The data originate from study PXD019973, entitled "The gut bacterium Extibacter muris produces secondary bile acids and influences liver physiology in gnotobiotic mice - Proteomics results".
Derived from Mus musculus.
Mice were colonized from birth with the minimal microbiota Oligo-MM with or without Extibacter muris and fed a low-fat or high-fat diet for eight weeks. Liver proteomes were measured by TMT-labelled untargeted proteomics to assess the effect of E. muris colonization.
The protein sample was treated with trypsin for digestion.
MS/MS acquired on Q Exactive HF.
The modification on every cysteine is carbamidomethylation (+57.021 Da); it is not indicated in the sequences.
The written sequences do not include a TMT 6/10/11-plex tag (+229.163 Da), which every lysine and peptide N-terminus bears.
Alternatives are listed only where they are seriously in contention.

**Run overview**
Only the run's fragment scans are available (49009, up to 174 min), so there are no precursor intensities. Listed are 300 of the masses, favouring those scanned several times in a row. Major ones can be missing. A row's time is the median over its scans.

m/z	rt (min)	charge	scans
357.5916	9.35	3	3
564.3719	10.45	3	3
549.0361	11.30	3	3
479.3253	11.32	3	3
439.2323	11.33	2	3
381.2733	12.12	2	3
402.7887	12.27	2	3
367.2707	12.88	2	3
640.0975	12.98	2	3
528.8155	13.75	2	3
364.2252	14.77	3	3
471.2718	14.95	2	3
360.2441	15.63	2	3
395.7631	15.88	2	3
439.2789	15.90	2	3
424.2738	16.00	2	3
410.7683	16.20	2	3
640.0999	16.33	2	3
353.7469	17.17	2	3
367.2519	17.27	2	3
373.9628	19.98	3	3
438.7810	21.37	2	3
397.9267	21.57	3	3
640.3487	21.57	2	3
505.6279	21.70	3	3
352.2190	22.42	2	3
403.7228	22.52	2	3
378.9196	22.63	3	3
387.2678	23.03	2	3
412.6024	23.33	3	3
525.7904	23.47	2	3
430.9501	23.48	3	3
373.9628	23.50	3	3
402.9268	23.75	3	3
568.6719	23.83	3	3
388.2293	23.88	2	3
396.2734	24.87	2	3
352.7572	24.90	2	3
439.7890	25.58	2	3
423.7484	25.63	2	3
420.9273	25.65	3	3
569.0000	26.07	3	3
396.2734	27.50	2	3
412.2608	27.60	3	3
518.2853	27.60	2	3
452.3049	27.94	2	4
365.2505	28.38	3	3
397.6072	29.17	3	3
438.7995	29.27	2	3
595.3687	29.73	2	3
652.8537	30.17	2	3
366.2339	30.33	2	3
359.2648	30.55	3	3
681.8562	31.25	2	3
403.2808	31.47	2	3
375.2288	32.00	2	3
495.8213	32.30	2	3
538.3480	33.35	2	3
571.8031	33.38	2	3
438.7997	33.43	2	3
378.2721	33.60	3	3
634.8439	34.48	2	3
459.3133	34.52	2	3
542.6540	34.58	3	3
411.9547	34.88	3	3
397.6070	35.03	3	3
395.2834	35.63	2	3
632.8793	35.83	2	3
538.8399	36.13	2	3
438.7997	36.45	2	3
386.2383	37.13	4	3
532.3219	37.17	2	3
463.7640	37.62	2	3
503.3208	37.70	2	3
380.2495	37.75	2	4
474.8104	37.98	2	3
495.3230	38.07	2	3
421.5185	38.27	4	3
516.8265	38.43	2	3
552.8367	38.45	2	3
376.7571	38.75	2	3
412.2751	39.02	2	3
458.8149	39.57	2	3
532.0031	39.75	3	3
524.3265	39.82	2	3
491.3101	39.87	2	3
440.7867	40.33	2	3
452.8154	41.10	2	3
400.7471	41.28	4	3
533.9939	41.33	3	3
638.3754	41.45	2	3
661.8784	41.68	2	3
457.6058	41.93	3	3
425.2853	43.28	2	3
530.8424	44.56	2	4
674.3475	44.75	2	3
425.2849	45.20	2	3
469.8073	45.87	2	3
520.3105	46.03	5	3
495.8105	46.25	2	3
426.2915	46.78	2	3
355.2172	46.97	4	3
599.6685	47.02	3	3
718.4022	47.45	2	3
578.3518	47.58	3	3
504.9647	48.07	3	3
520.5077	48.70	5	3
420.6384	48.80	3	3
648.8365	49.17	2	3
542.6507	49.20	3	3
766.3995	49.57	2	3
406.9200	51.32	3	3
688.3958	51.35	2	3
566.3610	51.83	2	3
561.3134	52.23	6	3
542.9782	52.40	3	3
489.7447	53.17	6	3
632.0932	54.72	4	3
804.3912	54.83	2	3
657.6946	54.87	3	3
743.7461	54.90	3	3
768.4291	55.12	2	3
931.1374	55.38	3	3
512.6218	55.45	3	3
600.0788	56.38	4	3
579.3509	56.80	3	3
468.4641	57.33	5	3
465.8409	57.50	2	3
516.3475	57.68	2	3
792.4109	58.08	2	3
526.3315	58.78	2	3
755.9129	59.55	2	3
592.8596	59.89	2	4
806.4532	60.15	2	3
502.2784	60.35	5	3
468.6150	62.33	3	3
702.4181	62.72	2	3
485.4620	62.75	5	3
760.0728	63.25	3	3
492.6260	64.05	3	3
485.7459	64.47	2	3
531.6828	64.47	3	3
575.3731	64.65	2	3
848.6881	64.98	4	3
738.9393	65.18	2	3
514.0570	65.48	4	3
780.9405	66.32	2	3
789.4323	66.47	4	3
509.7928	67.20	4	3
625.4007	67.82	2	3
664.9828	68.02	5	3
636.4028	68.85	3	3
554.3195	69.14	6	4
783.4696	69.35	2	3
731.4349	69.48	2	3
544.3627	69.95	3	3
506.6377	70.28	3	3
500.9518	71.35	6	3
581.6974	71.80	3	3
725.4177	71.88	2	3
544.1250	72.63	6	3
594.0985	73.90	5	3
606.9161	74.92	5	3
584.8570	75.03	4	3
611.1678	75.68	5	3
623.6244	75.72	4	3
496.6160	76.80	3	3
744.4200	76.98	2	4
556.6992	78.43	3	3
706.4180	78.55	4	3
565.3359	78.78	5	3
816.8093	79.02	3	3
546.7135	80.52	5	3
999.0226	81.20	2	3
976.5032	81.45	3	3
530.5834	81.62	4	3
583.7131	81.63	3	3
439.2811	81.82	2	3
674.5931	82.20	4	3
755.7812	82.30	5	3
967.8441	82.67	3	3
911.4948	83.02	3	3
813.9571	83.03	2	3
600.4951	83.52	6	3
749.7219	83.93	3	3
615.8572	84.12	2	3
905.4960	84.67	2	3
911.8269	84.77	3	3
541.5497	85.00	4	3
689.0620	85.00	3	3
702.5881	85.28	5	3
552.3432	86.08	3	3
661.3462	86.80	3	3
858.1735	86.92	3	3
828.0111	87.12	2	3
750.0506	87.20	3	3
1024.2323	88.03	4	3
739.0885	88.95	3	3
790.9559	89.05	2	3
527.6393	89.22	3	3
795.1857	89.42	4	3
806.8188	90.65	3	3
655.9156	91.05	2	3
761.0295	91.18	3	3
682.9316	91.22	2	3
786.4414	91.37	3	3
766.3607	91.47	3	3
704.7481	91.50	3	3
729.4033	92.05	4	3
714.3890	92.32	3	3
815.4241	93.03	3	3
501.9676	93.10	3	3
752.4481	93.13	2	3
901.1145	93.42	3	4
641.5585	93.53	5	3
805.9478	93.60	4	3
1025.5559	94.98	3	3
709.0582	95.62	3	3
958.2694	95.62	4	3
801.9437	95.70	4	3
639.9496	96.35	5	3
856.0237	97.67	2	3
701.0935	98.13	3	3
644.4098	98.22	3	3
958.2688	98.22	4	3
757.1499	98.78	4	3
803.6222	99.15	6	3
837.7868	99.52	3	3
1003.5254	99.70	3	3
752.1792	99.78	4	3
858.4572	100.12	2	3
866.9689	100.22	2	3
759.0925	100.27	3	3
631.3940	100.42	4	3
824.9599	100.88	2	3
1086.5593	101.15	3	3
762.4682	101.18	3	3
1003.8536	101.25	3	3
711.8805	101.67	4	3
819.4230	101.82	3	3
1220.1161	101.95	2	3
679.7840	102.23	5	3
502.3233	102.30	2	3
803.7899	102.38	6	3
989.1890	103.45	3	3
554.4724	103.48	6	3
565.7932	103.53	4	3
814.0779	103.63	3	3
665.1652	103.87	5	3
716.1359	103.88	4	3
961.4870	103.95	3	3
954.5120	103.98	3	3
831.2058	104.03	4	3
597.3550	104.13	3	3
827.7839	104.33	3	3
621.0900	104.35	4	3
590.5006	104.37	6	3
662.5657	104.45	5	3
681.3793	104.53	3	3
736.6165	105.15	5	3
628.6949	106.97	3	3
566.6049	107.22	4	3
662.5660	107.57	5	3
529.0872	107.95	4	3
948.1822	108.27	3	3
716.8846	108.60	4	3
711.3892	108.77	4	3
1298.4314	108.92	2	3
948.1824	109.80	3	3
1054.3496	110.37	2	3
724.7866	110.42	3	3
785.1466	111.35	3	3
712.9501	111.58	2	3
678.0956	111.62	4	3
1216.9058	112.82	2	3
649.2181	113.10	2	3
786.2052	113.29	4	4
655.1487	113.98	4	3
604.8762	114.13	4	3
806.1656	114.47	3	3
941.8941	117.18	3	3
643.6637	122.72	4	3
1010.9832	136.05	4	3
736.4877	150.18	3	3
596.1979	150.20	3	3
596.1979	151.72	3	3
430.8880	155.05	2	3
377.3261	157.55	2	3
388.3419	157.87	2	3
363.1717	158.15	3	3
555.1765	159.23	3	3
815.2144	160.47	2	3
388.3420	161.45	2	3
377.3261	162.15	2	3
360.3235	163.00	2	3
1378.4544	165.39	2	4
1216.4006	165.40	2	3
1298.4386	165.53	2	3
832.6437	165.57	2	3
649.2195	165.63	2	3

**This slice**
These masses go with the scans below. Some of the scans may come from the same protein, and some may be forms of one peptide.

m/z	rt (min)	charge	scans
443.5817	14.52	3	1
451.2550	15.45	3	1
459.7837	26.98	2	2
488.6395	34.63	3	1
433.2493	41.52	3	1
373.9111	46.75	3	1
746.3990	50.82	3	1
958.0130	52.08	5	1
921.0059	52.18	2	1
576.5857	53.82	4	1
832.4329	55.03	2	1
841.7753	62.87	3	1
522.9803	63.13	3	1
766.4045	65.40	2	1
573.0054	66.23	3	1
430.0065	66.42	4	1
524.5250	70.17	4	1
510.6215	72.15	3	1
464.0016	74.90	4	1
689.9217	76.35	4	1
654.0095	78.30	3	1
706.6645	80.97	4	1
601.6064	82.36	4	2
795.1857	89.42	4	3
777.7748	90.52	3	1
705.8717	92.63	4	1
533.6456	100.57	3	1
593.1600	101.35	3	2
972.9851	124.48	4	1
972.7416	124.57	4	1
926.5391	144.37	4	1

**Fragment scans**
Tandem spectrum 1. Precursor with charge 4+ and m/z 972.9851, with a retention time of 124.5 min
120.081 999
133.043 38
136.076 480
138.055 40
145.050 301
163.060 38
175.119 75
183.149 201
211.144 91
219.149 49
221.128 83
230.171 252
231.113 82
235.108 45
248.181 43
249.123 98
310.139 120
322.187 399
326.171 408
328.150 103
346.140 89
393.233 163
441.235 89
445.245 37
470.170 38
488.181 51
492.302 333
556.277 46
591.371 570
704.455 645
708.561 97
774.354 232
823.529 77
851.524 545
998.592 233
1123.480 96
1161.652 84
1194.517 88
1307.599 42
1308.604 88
Interpretation: YVVLFFYPLDFTFVCPTEIIAFSDHAEDFR selected as M+1
Confidence: strong
Interpreted peaks: {"immonium F": 120.081, "immonium C(cam)": 133.043, "immonium Y": 136.076, "y1+": 175.119, "internal-PL-CO": 183.149, "internal-PL": 211.144, "internal-FT-CO": 221.128, "intact tag": 230.171, "internal-FT-H2O": 231.113, "internal-FS": 235.108, "internal-FT": 249.123, "internal-PTE-H2O": 310.139, "y2+": 322.187, "internal-PLD": 326.171, "internal-PTE": 328.150, "b1+": 393.233, "internal-PTEI": 441.235, "internal-CPTE": 488.181, "b2+": 492.302, "b3+": 591.371, "b4+": 704.455, "y6+": 774.354, "a5+": 823.529, "b5+": 851.524, "b6+": 998.592, "y9+": 1123.480, "b7+": 1161.652, "y10+": 1194.517, "y11+": 1307.599, "y11+ M+1": 1308.604}

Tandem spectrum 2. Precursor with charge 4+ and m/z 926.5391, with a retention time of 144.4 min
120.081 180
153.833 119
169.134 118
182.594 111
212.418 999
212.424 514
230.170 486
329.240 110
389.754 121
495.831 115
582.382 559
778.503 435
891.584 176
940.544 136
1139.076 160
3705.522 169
Interpretation: VGPVPVLVMSLLFIAAVFMLHIWGKYTRS
Confidence: weak
Interpreted peaks: {"immonium F": 120.081, "intact tag": 230.170, "b1+": 329.240, "b4+": 582.382, "b6+": 778.503, "b7+": 891.584, "y6+": 940.544}

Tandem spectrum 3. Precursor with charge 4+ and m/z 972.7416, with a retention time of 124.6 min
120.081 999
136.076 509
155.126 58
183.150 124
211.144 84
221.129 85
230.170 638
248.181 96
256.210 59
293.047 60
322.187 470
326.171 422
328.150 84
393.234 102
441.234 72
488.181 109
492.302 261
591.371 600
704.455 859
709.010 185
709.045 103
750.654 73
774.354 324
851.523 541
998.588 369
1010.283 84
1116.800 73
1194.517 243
Interpretation: YVVLFFYPLDFTFVCPTEIIAFSDHAEDFR
Confidence: strong
Interpreted peaks: {"immonium F": 120.081, "immonium Y": 136.076, "internal-PL-CO": 183.150, "internal-PL": 211.144, "intact tag": 230.170, "y2+": 322.187, "internal-PLD": 326.171, "internal-PTE": 328.150, "b1+": 393.234, "internal-PTEI": 441.234, "internal-CPTE": 488.181, "b2+": 492.302, "b3+": 591.371, "b4+": 704.455, "y6+": 774.354, "b5+": 851.523, "b6+": 998.588, "y10+": 1194.517}

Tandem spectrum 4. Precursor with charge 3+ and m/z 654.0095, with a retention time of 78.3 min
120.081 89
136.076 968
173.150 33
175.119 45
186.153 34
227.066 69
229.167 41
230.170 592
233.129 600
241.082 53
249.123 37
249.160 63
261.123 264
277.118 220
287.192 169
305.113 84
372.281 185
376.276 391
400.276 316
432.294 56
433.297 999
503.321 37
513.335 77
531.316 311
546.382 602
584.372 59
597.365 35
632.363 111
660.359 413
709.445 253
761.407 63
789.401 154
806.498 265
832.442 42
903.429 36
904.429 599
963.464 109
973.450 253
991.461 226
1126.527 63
Interpretation: GIMEEDSYPYIGK
Confidence: very strong
Interpreted peaks: {"immonium Y": 136.076, "intact tag": 230.170, "internal-YP-CO": 233.129, "internal-YP": 261.123, "b1+": 287.192, "a2+": 372.281, "y1+": 376.276, "b2+": 400.276, "y2+": 433.297, "a3+": 503.321, "b3+": 531.316, "y3+": 546.382, "a4+": 632.363, "b4+": 660.359, "y4+": 709.445, "a5+": 761.407, "b5+": 789.401, "y5+": 806.498, "b6+": 904.429, "a7+": 963.464, "b7-H2O+": 973.450, "b7+": 991.461}

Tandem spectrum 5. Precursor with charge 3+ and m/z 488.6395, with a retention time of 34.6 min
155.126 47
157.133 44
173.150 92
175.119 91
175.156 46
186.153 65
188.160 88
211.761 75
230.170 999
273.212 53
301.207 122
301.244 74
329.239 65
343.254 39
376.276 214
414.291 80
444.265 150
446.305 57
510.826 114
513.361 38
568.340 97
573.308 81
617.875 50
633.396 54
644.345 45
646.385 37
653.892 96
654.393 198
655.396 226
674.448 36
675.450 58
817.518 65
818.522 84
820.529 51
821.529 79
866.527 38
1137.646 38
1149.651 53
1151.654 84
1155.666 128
Interpretation: VDEASKK
Confidence: very strong
Interpreted peaks: {"intact tag": 230.170, "a1+": 301.244, "b1+": 329.239, "y1+": 376.276, "b2+": 444.265, "y4++": 446.305, "y5++": 510.826, "y6++": 568.340, "b3+": 573.308, "b4+": 644.345}

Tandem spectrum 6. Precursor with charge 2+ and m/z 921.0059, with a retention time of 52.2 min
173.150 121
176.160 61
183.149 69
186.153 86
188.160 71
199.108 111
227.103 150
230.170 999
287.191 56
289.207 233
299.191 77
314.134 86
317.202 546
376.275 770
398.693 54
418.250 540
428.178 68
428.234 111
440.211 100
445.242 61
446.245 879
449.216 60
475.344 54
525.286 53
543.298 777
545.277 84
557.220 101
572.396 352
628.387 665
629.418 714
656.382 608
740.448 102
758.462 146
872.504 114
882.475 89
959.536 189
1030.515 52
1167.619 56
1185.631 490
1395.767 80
Interpretation: SEPIPESNEGPVK
Confidence: very strong
Interpreted peaks: {"internal-EP-CO": 199.108, "internal-EP": 227.103, "intact tag": 230.170, "a1+": 289.207, "internal-PES": 314.134, "b1+": 317.202, "y1+": 376.275, "a2+": 418.250, "internal-PESN": 428.178, "b2-H2O+": 428.234, "b2+": 446.245, "y2+": 475.344, "b3-H2O+": 525.286, "b3+": 543.298, "internal-PESNE": 557.220, "y3+": 572.396, "a4+": 628.387, "y4+": 629.418, "b4+": 656.382, "y5-H2O+": 740.448, "y5+": 758.462, "y6+": 872.504, "b6+": 882.475, "y7+": 959.536, "y9-H2O+": 1167.619, "y9+": 1185.631, "y11+": 1395.767}

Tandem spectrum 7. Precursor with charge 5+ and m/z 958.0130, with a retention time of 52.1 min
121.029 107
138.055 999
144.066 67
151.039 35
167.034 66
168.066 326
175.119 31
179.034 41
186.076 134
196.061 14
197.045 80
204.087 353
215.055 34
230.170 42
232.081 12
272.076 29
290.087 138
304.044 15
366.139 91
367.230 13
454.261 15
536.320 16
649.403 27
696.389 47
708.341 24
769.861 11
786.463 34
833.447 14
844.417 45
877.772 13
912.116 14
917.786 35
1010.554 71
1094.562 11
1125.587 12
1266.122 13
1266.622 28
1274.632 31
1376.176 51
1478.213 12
Interpretation: HSIEHFNNNTDHSHLFTLR, glycosylated (about 2238 Da of glycan, composition uncertain)
Confidence: strong
Interpreted peaks: {"oxonium HexNAc fragment": 138.055, "oxonium HexNAc fragment": 144.066, "oxonium HexNAc-2H2O": 168.066, "y1+": 175.119, "oxonium HexNAc-H2O": 186.076, "oxonium HexNAc": 204.087, "intact tag": 230.170, "oxonium HexHexNAc": 366.139, "b1+": 367.230, "b2+": 454.261, "y4+": 536.320, "y5+": 649.403, "b4+": 696.389, "b11++": 769.861, "y6+": 786.463, "b5+": 833.447, "Y1+++": 917.786, "y8+": 1010.554, "b7+": 1094.562, "y9+": 1125.587, "Y0++": 1274.632, "Y1++": 1376.176}

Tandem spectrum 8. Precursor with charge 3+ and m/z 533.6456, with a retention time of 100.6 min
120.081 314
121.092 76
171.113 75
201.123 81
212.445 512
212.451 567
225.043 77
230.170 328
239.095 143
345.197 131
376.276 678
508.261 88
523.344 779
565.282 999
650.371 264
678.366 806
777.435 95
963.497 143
Interpretation: DYGIVADLFK
Confidence: very strong
Interpreted peaks: {"immonium F": 120.081, "internal-GI": 171.113, "intact tag": 230.170, "b1+": 345.197, "y1+": 376.276, "b2+": 508.261, "y2+": 523.344, "b3+": 565.282, "a4+": 650.371, "b4+": 678.366, "b5+": 777.435, "b7+": 963.497}

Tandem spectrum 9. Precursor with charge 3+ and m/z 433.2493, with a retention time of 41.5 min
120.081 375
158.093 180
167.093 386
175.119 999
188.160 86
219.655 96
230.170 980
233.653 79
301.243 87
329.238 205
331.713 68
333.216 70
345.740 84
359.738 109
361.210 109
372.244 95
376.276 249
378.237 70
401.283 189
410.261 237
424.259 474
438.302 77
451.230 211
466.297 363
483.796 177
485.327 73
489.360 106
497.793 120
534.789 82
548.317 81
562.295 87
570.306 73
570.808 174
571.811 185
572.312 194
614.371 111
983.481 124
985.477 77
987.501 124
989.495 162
Interpretation: VQRHPFER
Confidence: strong
Interpreted peaks: {"immonium F": 120.081, "y1-NH3+": 158.093, "y1+": 175.119, "intact tag": 230.170, "a1+": 301.243, "b1+": 329.238, "b5++": 424.259, "y3+": 451.230, "b6++": 497.793}

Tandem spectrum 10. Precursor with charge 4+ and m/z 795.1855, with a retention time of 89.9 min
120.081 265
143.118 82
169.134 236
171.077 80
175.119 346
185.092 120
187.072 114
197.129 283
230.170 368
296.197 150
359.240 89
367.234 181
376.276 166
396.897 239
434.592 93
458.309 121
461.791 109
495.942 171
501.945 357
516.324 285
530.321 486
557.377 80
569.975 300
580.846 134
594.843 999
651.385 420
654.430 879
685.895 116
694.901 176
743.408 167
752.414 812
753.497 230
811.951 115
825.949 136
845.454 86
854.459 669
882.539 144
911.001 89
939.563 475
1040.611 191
Interpretation: KTFSHELSDFGLESTTGEVPVVAIR
Confidence: very strong
Interpreted peaks: {"immonium F": 120.081, "internal-VP-CO": 169.134, "y1+": 175.119, "internal-GE": 187.072, "internal-VP": 197.129, "intact tag": 230.170, "internal-VPV": 296.197, "y3+": 359.240, "internal-PVVA": 367.234, "b6+++": 396.897, "b7+++": 434.592, "y4+": 458.309, "b4++": 461.791, "b9+++": 501.945, "b5++": 530.321, "y5+": 557.377, "b11+++": 569.975, "b6++": 594.843, "b7++": 651.385, "y6+": 654.430, "b8-H2O++": 685.895, "b8++": 694.901, "b9-H2O++": 743.408, "b9++": 752.414, "y7+": 753.497, "b10++": 825.949, "b11-H2O++": 845.454, "b11++": 854.459, "y8+": 882.539, "b12++": 911.001, "y9+": 939.563, "y10+": 1040.611}

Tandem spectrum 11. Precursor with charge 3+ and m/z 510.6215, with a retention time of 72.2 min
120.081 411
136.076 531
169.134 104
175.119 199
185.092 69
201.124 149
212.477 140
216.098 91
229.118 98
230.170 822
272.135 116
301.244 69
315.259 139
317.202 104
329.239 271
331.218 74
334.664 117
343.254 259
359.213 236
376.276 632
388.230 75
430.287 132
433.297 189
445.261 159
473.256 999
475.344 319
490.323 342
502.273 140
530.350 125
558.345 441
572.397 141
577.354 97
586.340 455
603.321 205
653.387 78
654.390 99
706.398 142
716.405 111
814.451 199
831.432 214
Interpretation: ENIIDLTNVNR
Confidence: very strong
Interpreted peaks: {"y1+": 175.119, "intact tag": 230.170, "y2-NH3+": 272.135, "a1+": 331.218, "b1+": 359.213, "y3+": 388.230, "a2+": 445.261, "b2+": 473.256, "y4+": 502.273, "a3+": 558.345, "b3+": 586.340, "y5+": 603.321, "y6+": 716.405, "b5+": 814.451, "y7+": 831.432}

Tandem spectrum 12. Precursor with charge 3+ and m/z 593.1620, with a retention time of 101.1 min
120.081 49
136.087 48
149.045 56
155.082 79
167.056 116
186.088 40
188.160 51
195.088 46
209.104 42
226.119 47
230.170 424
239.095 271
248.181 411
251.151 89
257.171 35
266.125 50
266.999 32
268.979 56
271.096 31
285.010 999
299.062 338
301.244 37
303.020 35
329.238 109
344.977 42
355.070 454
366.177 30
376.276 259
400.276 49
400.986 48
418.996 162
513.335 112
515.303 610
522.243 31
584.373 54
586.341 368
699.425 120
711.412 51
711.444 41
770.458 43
Interpretation: no peptide assigned

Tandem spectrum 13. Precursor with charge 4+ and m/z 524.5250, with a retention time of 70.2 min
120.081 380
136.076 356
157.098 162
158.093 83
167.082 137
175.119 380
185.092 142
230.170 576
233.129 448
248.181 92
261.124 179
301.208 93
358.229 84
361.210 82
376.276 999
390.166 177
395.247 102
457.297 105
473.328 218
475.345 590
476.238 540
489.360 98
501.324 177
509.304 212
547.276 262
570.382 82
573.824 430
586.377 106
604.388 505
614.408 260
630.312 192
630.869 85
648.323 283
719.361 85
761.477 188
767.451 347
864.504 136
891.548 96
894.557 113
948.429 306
Interpretation: MDATANDVPSPYEVK
Confidence: very strong
Interpreted peaks: {"immonium Y": 136.076, "internal-PS-CO": 157.098, "internal-PS-H2O": 167.082, "internal-PS": 185.092, "intact tag": 230.170, "internal-PY-CO": 233.129, "internal-PY": 261.124, "b1+": 361.210, "y1+": 376.276, "internal-PYE": 390.166, "y2+": 475.345, "b2+": 476.238, "b3+": 547.276, "y3-H2O+": 586.377, "y3+": 604.388, "b4-H2O+": 630.312, "b4+": 648.323, "b5+": 719.361, "y4+": 767.451, "y5+": 864.504, "b7+": 948.429}

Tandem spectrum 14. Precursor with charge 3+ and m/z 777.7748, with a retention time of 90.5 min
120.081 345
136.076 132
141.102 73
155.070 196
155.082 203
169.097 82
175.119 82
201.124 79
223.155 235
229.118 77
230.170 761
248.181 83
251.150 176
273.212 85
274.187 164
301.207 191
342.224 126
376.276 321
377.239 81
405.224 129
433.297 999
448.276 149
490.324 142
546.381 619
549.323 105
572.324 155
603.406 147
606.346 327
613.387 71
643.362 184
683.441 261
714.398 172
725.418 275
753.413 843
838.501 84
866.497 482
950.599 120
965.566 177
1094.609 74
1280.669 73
Interpretation: AFTGFIVEADTPGIHIGK
Confidence: very strong
Interpreted peaks: {"immonium F": 120.081, "internal-PG": 155.082, "internal-VE-CO": 201.124, "internal-IH-CO": 223.155, "internal-VE": 229.118, "intact tag": 230.170, "internal-IH": 251.150, "a1+": 273.212, "b1+": 301.207, "y4++": 342.224, "y1+": 376.276, "internal-PGIH": 405.224, "y2+": 433.297, "b2+": 448.276, "y3+": 546.381, "b3+": 549.323, "b4+": 606.346, "y4+": 683.441, "a5+": 725.418, "b5+": 753.413, "a6+": 838.501, "b6+": 866.497, "y7+": 950.599, "b7+": 965.566, "b8+": 1094.609, "b10+": 1280.669}

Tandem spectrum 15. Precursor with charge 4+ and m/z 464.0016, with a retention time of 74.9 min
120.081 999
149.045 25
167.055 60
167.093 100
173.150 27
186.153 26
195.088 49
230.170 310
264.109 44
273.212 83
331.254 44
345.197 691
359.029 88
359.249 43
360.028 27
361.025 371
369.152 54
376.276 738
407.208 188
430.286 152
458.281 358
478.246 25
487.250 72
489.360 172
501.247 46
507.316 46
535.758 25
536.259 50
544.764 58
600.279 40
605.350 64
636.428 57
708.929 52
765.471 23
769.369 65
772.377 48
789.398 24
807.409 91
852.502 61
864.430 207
Interpretation: DLFSDGHSEFLK
Confidence: very strong
Interpreted peaks: {"immonium F": 120.081, "internal-GH-CO": 167.093, "internal-GH": 195.088, "intact tag": 230.170, "b1+": 345.197, "y1-NH3+": 359.249, "y1+": 376.276, "a2+": 430.286, "b2+": 458.281, "y2+": 489.360, "b7++": 501.247, "b8-H2O++": 535.758, "b8++": 544.764, "b9-H2O++": 600.279, "b3+": 605.350, "y3+": 636.428, "y4+": 765.471, "b5-H2O+": 789.398, "b5+": 807.409, "y5+": 852.502, "b6+": 864.430}

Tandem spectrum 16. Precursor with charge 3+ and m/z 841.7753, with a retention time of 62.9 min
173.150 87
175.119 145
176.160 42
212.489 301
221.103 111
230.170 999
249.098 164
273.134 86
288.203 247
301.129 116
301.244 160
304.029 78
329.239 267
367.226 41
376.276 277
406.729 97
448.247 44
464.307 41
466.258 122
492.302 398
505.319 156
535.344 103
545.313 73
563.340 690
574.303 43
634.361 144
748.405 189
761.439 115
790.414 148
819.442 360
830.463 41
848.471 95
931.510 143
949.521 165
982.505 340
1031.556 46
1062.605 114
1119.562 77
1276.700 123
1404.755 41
Interpretation: VYAPTSTLVDQHYANEEK
Confidence: very strong
Interpreted peaks: {"intact tag": 230.170, "internal-HY-CO": 273.134, "internal-HY": 301.129, "a1+": 301.244, "b1+": 329.239, "y1+": 376.276, "a2+": 464.307, "b2+": 492.302, "y2+": 505.319, "a3+": 535.344, "b3+": 563.340, "y3+": 634.361, "y4+": 748.405, "b5+": 761.439, "y5+": 819.442, "b6-H2O+": 830.463, "b6+": 848.471, "b7-H2O+": 931.510, "b7+": 949.521, "y6+": 982.505, "b8+": 1062.605, "y7+": 1119.562, "b10+": 1276.700, "b11+": 1404.755}

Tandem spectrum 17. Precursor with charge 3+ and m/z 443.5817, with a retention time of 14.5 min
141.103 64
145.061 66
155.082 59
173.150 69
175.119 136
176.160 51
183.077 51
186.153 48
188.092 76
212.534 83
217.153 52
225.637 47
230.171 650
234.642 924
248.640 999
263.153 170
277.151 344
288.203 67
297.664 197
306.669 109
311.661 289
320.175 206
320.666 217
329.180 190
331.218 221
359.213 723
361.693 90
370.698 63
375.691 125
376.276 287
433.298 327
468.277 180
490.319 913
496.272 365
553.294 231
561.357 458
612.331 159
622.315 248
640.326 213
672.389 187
Interpretation: EHGSQAGGK
Confidence: very strong
Interpreted peaks: {"internal-GS": 145.061, "y2++": 217.153, "intact tag": 230.171, "b2++": 248.640, "b3++": 277.151, "b4-H2O++": 311.661, "b4++": 320.666, "a1+": 331.218, "b1+": 359.213, "b5-H2O++": 375.691, "y1+": 376.276, "y2+": 433.298, "a2+": 468.277, "y3+": 490.319, "b2+": 496.272, "b3+": 553.294, "y4+": 561.357, "a4+": 612.331, "b4-H2O+": 622.315, "b4+": 640.326, "y5-NH3+": 672.389}

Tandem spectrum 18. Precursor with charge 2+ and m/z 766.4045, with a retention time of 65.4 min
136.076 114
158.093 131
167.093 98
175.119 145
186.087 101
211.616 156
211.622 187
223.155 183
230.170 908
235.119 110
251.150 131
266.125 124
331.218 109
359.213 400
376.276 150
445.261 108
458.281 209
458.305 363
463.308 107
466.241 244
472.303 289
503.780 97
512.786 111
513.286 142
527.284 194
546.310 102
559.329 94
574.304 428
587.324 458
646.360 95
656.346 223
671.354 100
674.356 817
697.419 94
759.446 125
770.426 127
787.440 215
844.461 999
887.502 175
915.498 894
Interpretation: no peptide assigned

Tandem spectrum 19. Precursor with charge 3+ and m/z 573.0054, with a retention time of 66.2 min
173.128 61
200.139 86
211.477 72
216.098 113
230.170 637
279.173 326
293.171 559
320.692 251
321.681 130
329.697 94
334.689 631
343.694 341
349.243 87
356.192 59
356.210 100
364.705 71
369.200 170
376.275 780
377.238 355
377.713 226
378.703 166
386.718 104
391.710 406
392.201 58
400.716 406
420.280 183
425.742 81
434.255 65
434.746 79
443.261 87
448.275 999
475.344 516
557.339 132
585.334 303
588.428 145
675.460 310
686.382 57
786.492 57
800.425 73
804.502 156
Interpretation: FAHTNIESLVK
Confidence: very strong
Interpreted peaks: {"internal-TN": 216.098, "intact tag": 230.170, "b3++": 293.171, "b4-H2O++": 334.689, "b4++": 343.694, "a1+": 349.243, "y1+": 376.275, "b1+": 377.238, "b5-H2O++": 391.710, "b5-NH3++": 392.201, "b5++": 400.716, "a2+": 420.280, "b2+": 448.275, "y2+": 475.344, "a3+": 557.339, "b3+": 585.334, "y3+": 588.428, "y4+": 675.460, "b4+": 686.382, "y5-H2O+": 786.492, "b5+": 800.425, "y5+": 804.502}

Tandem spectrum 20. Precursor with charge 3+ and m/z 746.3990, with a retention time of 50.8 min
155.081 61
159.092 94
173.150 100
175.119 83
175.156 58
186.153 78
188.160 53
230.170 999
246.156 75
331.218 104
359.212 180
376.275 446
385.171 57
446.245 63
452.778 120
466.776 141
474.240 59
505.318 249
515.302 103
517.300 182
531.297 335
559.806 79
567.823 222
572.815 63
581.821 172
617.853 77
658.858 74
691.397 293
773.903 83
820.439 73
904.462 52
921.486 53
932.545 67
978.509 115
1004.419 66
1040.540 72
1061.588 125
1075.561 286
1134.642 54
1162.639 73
Interpretation: ESKEETPGTEWEK
Confidence: very strong
Interpreted peaks: {"internal-PG": 155.081, "immonium W": 159.092, "intact tag": 230.170, "a1+": 331.218, "b1+": 359.212, "y1+": 376.275, "internal-ETPG": 385.171, "b2+": 446.245, "b4++": 466.776, "y2+": 505.318, "b5++": 531.297, "b6-H2O++": 572.815, "b6++": 581.821, "b8++": 658.858, "y3+": 691.397, "b10++": 773.903, "y4+": 820.439, "y5-NH3+": 904.462, "y5+": 921.486, "b4+": 932.545, "y6+": 978.509, "b5+": 1061.588, "y7+": 1075.561, "a6+": 1134.642, "b6+": 1162.639}

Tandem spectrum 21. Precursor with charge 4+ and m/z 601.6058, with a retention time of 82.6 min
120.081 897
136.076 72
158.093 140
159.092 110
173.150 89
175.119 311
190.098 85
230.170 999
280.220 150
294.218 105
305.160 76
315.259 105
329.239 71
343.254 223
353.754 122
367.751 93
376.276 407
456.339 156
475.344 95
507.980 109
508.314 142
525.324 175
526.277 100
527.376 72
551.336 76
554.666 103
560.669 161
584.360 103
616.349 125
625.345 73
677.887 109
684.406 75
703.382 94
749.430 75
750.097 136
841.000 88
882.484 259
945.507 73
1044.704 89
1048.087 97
Interpretation: KFISDKDASVVGFFR
Confidence: very strong
Interpreted peaks: {"immonium F": 120.081, "y1-NH3+": 158.093, "y1+": 175.119, "intact tag": 230.170, "b1++": 294.218, "y2-NH3+": 305.160, "b2++": 367.751, "b7+++": 507.980, "b7+++ M+1": 508.314, "b5++": 525.324, "y4+": 526.277, "b9+++": 560.669, "y5+": 625.345, "y10++": 677.887, "y8+": 882.484}

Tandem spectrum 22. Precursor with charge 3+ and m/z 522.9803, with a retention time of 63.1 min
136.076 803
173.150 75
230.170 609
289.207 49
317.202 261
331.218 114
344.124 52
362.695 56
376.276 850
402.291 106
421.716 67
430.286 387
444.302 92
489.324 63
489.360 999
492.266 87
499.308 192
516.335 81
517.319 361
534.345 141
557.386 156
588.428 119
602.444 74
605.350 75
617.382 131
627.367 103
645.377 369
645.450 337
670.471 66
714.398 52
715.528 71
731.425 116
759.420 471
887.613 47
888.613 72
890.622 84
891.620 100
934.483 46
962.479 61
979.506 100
Interpretation: SLSQNYGVLK
Confidence: very strong
Interpreted peaks: {"immonium Y": 136.076, "intact tag": 230.170, "a1+": 289.207, "b1+": 317.202, "y1+": 376.276, "a2+": 402.291, "b2+": 430.286, "a3+": 489.324, "y2+": 489.360, "b3-H2O+": 499.308, "b3+": 517.319, "y3+": 588.428, "a4+": 617.382, "b4-H2O+": 627.367, "b4+": 645.377, "y4+": 645.450, "a5+": 731.425, "b5+": 759.420, "b7-NH3+": 962.479, "b7+": 979.506}

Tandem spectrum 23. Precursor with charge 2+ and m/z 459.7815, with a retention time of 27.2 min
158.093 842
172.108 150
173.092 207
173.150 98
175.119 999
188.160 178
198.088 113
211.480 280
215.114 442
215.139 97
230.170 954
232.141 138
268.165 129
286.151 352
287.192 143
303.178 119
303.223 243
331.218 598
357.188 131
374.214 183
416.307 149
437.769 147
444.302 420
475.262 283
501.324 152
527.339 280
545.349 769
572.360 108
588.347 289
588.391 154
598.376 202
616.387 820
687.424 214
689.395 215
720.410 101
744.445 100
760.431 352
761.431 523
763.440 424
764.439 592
Interpretation: TITAAGR
Confidence: very strong
Interpreted peaks: {"y1-NH3+": 158.093, "internal-TA": 173.092, "y1+": 175.119, "y2-NH3+": 215.114, "internal-IT": 215.139, "intact tag": 230.170, "y2+": 232.141, "y3-NH3+": 286.151, "y3+": 303.178, "a1+": 303.223, "b1+": 331.218, "y4-NH3+": 357.188, "y4+": 374.214, "a2+": 416.307, "b2+": 444.302, "y5+": 475.262, "b3-H2O+": 527.339, "b3+": 545.349, "y6+": 588.347, "a4+": 588.391, "b4-H2O+": 598.376, "b4+": 616.387, "b5+": 687.424, "b6+": 744.445}

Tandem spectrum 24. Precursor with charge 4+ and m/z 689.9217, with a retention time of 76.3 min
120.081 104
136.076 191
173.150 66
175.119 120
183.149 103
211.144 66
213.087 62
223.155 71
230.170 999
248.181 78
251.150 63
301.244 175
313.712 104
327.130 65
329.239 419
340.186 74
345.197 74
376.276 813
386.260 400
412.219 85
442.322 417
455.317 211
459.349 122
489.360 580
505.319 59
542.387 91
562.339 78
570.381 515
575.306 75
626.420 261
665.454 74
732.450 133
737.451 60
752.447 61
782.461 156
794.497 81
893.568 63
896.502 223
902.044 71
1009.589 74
Interpretation: VIQPN(deam)GGIPKPLEVTQHLK
Confidence: very strong
Interpreted peaks: {"internal-IP-CO": 183.149, "internal-IP": 211.144, "internal-PN(deam)": 213.087, "internal-HL-CO": 223.155, "intact tag": 230.170, "internal-HL": 251.150, "a1+": 301.244, "y3++": 313.712, "internal-PN(deam)GG": 327.130, "b1+": 329.239, "internal-PLE": 340.186, "y1+": 376.276, "b2+": 442.322, "internal-PK": 455.317, "y2+": 489.360, "a3+": 542.387, "b3+": 570.381, "y3+": 626.420, "internal-IPKP": 665.454, "b10++": 732.450, "y4-NH3+": 737.451, "b5+": 782.461, "internal-PKPLE": 794.497, "internal-PKPLEV": 893.568, "b7+": 896.502, "b13++": 902.044, "b8+": 1009.589}

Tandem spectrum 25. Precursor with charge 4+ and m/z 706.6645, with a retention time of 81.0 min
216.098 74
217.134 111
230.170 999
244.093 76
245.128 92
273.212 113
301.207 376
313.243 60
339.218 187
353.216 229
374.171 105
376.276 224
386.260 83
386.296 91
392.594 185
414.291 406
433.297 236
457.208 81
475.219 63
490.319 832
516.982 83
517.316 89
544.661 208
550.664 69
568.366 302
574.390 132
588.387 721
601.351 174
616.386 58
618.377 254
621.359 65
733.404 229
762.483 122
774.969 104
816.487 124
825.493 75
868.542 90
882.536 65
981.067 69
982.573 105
Interpretation: not identified

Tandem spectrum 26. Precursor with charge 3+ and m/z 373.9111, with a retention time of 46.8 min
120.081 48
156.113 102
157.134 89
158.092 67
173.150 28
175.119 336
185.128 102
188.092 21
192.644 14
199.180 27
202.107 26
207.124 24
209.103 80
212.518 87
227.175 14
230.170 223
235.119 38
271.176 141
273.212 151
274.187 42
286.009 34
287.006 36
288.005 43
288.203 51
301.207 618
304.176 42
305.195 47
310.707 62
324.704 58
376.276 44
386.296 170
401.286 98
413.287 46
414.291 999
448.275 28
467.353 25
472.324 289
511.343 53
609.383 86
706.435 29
Interpretation: ALPHAILR
Confidence: very strong
Interpreted peaks: {"internal-AI-CO": 157.134, "y1-NH3+": 158.092, "y1+": 175.119, "internal-AI": 185.128, "internal-IL-CO": 199.180, "internal-PH-CO": 207.124, "internal-HA": 209.103, "internal-IL": 227.175, "intact tag": 230.170, "internal-PH": 235.119, "y2-NH3+": 271.176, "a1+": 273.212, "y2+": 288.203, "b1+": 301.207, "y5++": 305.195, "b4++": 324.704, "a2+": 386.296, "y3+": 401.286, "b2+": 414.291, "y4+": 472.324, "b3+": 511.343, "y5+": 609.383, "y6+": 706.435}

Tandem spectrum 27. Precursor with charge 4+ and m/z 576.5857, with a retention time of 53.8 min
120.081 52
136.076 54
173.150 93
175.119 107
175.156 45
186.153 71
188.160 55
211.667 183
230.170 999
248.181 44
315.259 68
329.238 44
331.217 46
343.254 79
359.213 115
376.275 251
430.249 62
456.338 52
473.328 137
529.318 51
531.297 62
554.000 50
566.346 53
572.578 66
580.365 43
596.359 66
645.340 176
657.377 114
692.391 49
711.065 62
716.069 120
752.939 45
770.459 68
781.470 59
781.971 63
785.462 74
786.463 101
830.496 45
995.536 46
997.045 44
Interpretation: EATNPPIIQEEKPK and a sodium ion in place of a proton (+21.982 Da), position not fixed by the fragments
Confidence: strong
Interpreted peaks: {"intact tag": 230.170, "a1+": 331.217, "b1+": 359.213, "y1+": 376.275, "b2+": 430.249, "y2+": 473.328, "b3+": 531.297, "b4+": 645.340, "y9++": 781.470, "y9++ M+1": 781.971}

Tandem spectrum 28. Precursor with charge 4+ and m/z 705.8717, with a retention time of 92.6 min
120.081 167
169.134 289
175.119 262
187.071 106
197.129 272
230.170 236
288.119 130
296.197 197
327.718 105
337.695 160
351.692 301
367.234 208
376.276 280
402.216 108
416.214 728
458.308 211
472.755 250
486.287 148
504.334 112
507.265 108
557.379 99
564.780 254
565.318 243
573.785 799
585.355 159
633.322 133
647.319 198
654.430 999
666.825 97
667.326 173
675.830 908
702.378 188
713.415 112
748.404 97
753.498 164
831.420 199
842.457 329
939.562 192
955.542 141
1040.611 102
Relative to scan 10, this peptide measures about 357.26 Da lighter. The peaks in common include that scan's y1+, y4+, y5+, y6+, y7+, y9+ and y10+. Moved by the same mass, divided by the ion's charge: that scan's b5++ to 351.692 (b4++ here), b6++ to 416.214 (b5++ here), b7++ to 472.755 (b6++ here), b9++ to 573.785 (b8++ here), b10++ to 647.319 (b9++ here).
Interpretation: TFSHELSDFGLESTTGEVPVVAIR
Confidence: very strong
Interpreted peaks: {"immonium F": 120.081, "internal-VP-CO": 169.134, "y1+": 175.119, "internal-GE": 187.071, "internal-VP": 197.129, "intact tag": 230.170, "internal-TGE": 288.119, "internal-VPV": 296.197, "y6++": 327.718, "b4++": 351.692, "internal-PVVA": 367.234, "b5++": 416.214, "y4+": 458.308, "b6++": 472.755, "b7-H2O++": 507.265, "y5+": 557.379, "b8-H2O++": 564.780, "b3+": 565.318, "b8++": 573.785, "b9++": 647.319, "y6+": 654.430, "b10-H2O++": 666.825, "b10++": 675.830, "b4+": 702.378, "y7+": 753.498, "b5+": 831.420, "y9+": 939.562, "y10+": 1040.611}
Probable second peptide in the scan: QQVQELLGELDEQK/3 at m/z 705.73, with y1+ 376.276, b2+ 486.287, y2+ 504.334, b3+ 585.355, b4+ 713.415, y4+ 748.404, b5+ 842.457, b6+ 955.542

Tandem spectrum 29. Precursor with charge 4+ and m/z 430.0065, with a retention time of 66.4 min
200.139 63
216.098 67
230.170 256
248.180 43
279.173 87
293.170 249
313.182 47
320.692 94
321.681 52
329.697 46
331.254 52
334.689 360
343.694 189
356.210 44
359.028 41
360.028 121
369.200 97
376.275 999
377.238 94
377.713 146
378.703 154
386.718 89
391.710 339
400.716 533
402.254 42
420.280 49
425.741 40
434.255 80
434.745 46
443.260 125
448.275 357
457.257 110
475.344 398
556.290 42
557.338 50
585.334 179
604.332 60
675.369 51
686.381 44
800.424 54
The same neutral mass as scan 19, at another charge and at about the same time. The peaks in common include scan 19's b3+, b3++, b4+, b4++, b5+, b5++, y1+ and y2+.
Interpretation: FAHTNIESLVK
Confidence: very strong
Interpreted peaks: {"internal-TN": 216.098, "intact tag": 230.170, "b3++": 293.170, "b4-H2O++": 334.689, "b4++": 343.694, "y1+": 376.275, "b1+": 377.238, "b5-H2O++": 391.710, "b5++": 400.716, "a2+": 420.280, "b2+": 448.275, "b6++": 457.257, "y2+": 475.344, "b8-H2O++": 556.290, "a3+": 557.338, "b3+": 585.334, "b4+": 686.381, "b5+": 800.424}

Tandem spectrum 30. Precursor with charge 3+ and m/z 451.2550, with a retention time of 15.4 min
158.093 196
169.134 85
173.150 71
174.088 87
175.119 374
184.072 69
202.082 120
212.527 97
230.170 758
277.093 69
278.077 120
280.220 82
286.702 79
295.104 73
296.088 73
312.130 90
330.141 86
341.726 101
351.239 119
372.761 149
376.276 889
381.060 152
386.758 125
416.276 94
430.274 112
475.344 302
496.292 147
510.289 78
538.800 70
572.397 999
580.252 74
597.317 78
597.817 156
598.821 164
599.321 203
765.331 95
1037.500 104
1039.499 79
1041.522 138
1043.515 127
Interpretation: KNASCGTR
Confidence: very strong
Interpreted peaks: {"y1-NH3+": 158.093, "y1+": 175.119, "intact tag": 230.170, "b2++": 351.239, "b3++": 386.758, "b4++": 430.274, "b5++": 510.289, "b6++": 538.800, "y5+": 580.252, "y7+": 765.331}

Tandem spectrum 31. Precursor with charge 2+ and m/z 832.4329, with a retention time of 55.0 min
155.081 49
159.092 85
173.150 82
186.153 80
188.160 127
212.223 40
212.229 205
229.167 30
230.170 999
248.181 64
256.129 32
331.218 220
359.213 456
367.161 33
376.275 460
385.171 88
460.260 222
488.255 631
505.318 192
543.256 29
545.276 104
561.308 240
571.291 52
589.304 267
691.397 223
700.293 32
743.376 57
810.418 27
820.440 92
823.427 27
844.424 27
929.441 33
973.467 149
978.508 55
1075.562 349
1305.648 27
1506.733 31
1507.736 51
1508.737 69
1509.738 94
Compared with scan 20, this peptide measures about 573.32 Da lighter. Shared peaks include that scan's b1+, y1+, y2+, y3+, y4+, y6+ and y7+. Shifted by that mass: that scan's b5+ to 488.255 (b2+ here), b6+ to 589.304 (b3+ here).
Interpretation: EETPGTEWEK
Confidence: very strong
Interpreted peaks: {"internal-PG": 155.081, "immonium W": 159.092, "intact tag": 230.170, "internal-TPG": 256.129, "a1+": 331.218, "b1+": 359.213, "y1+": 376.275, "internal-ETPG": 385.171, "a2+": 460.260, "b2+": 488.255, "y2+": 505.318, "a3+": 561.308, "b3-H2O+": 571.291, "b3+": 589.304, "y3+": 691.397, "internal-PGTEWE": 700.293, "b5+": 743.376, "y4+": 820.440, "parent-H2O++": 823.427, "b6+": 844.424, "b7+": 973.467, "y6+": 978.508, "y7+": 1075.562, "y9+": 1305.648}

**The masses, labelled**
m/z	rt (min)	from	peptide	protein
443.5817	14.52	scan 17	EHGSQAGGK	Cluh
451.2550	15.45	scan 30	KNASCGTR	Sec61b
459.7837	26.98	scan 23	TITAAGR	Etfa
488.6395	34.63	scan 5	VDEASKK	Rps16
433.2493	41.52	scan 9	VQRHPFER	Cluh
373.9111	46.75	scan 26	ALPHAILR	Actb (or a close relative)
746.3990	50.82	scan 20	ESKEETPGTEWEK	Cltb
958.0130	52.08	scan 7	HSIEHFNNNTDHSHLFTLR with an N-glycan of about 2238 Da, composition not settled	Kng1
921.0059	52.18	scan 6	SEPIPESNEGPVK	Pdia3
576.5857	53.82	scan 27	EATNPPIIQEEKPK with a sodium ion in place of a proton (+21.982 Da) (unlocalised)	Pdia3
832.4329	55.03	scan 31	EETPGTEWEK	Cltb
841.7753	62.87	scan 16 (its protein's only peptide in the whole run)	VYAPTSTLVDQHYANEEK	Dsg2 (rests on one peptide)
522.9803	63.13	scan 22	SLSQNYGVLK	Prdx2
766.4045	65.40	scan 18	unlabelled	-
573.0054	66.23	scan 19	FAHTNIESLVK	Pdia3
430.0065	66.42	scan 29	FAHTNIESLVK	Pdia3
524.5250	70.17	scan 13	MDATANDVPSPYEVK	Pdia3
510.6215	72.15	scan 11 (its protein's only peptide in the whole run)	ENIIDLTNVNR	Mup3 (rests on one peptide)
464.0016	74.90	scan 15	DLFSDGHSEFLK	Pdia3
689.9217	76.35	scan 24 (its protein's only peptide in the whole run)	VIQPN(deam)GGIPKPLEVTQHLK	Dsg2 (rests on one peptide)
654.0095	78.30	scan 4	GIMEEDSYPYIGK	Ctsh
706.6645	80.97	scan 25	unlabelled	-
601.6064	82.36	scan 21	KFISDKDASVVGFFR	Pdia3
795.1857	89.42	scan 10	KTFSHELSDFGLESTTGEVPVVAIR	Pdia3
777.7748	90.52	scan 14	AFTGFIVEADTPGIHIGK	Acadm
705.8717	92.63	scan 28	TFSHELSDFGLESTTGEVPVVAIR	Pdia3
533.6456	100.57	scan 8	DYGIVADLFK	Etfa
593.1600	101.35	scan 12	unlabelled	-
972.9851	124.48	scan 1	YVVLFFYPLDFTFVCPTEIIAFSDHAEDFR selected as M+1	Prdx2
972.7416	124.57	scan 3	YVVLFFYPLDFTFVCPTEIIAFSDHAEDFR	Prdx2
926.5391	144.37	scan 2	VGPVPVLVMSLLFIAAVFMLHIWGKYTRS (uncertain)	Sec61b, if the peptide is right

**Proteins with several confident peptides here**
- Scans 1, 3 and 22: 2 peptides of Peroxiredoxin-2 (Prdx2, Q61171). These scans cover residues 37-66 and 110-119 of its 198 residues.
- Scans 6, 10, 13, 15, 19, 21, 27, 28 and 29: 8 peptides of Protein disulfide-isomerase A3 (Pdia3, P27773). These scans cover residues 147-173, 184-194, 305-329, 367-379, 434-448 and 483-496 of its 505 residues.
- Scans 8 and 23: 2 peptides of Electron transfer flavoprotein subunit alpha, mitochondrial (Etfa, Q99LC5). These scans cover residues 40-46 and 312-321 of its 333 residues.
- Scans 9 and 17: 2 peptides of Clustered mitochondria protein homolog (Cluh, A0A0R4J140). These scans cover residues 19-27 and 343-350 of its 1353 residues.
- Scans 16 and 24: 2 peptides of Desmoglein-2 (Dsg2, O55111). These scans cover residues 970-987 and 994-1012 of its 1122 residues.
- Scans 20 and 31: 2 peptides of Clathrin light chain B (Cltb, Q6IRU5). These scans cover residues 182-194 of its 229 residues.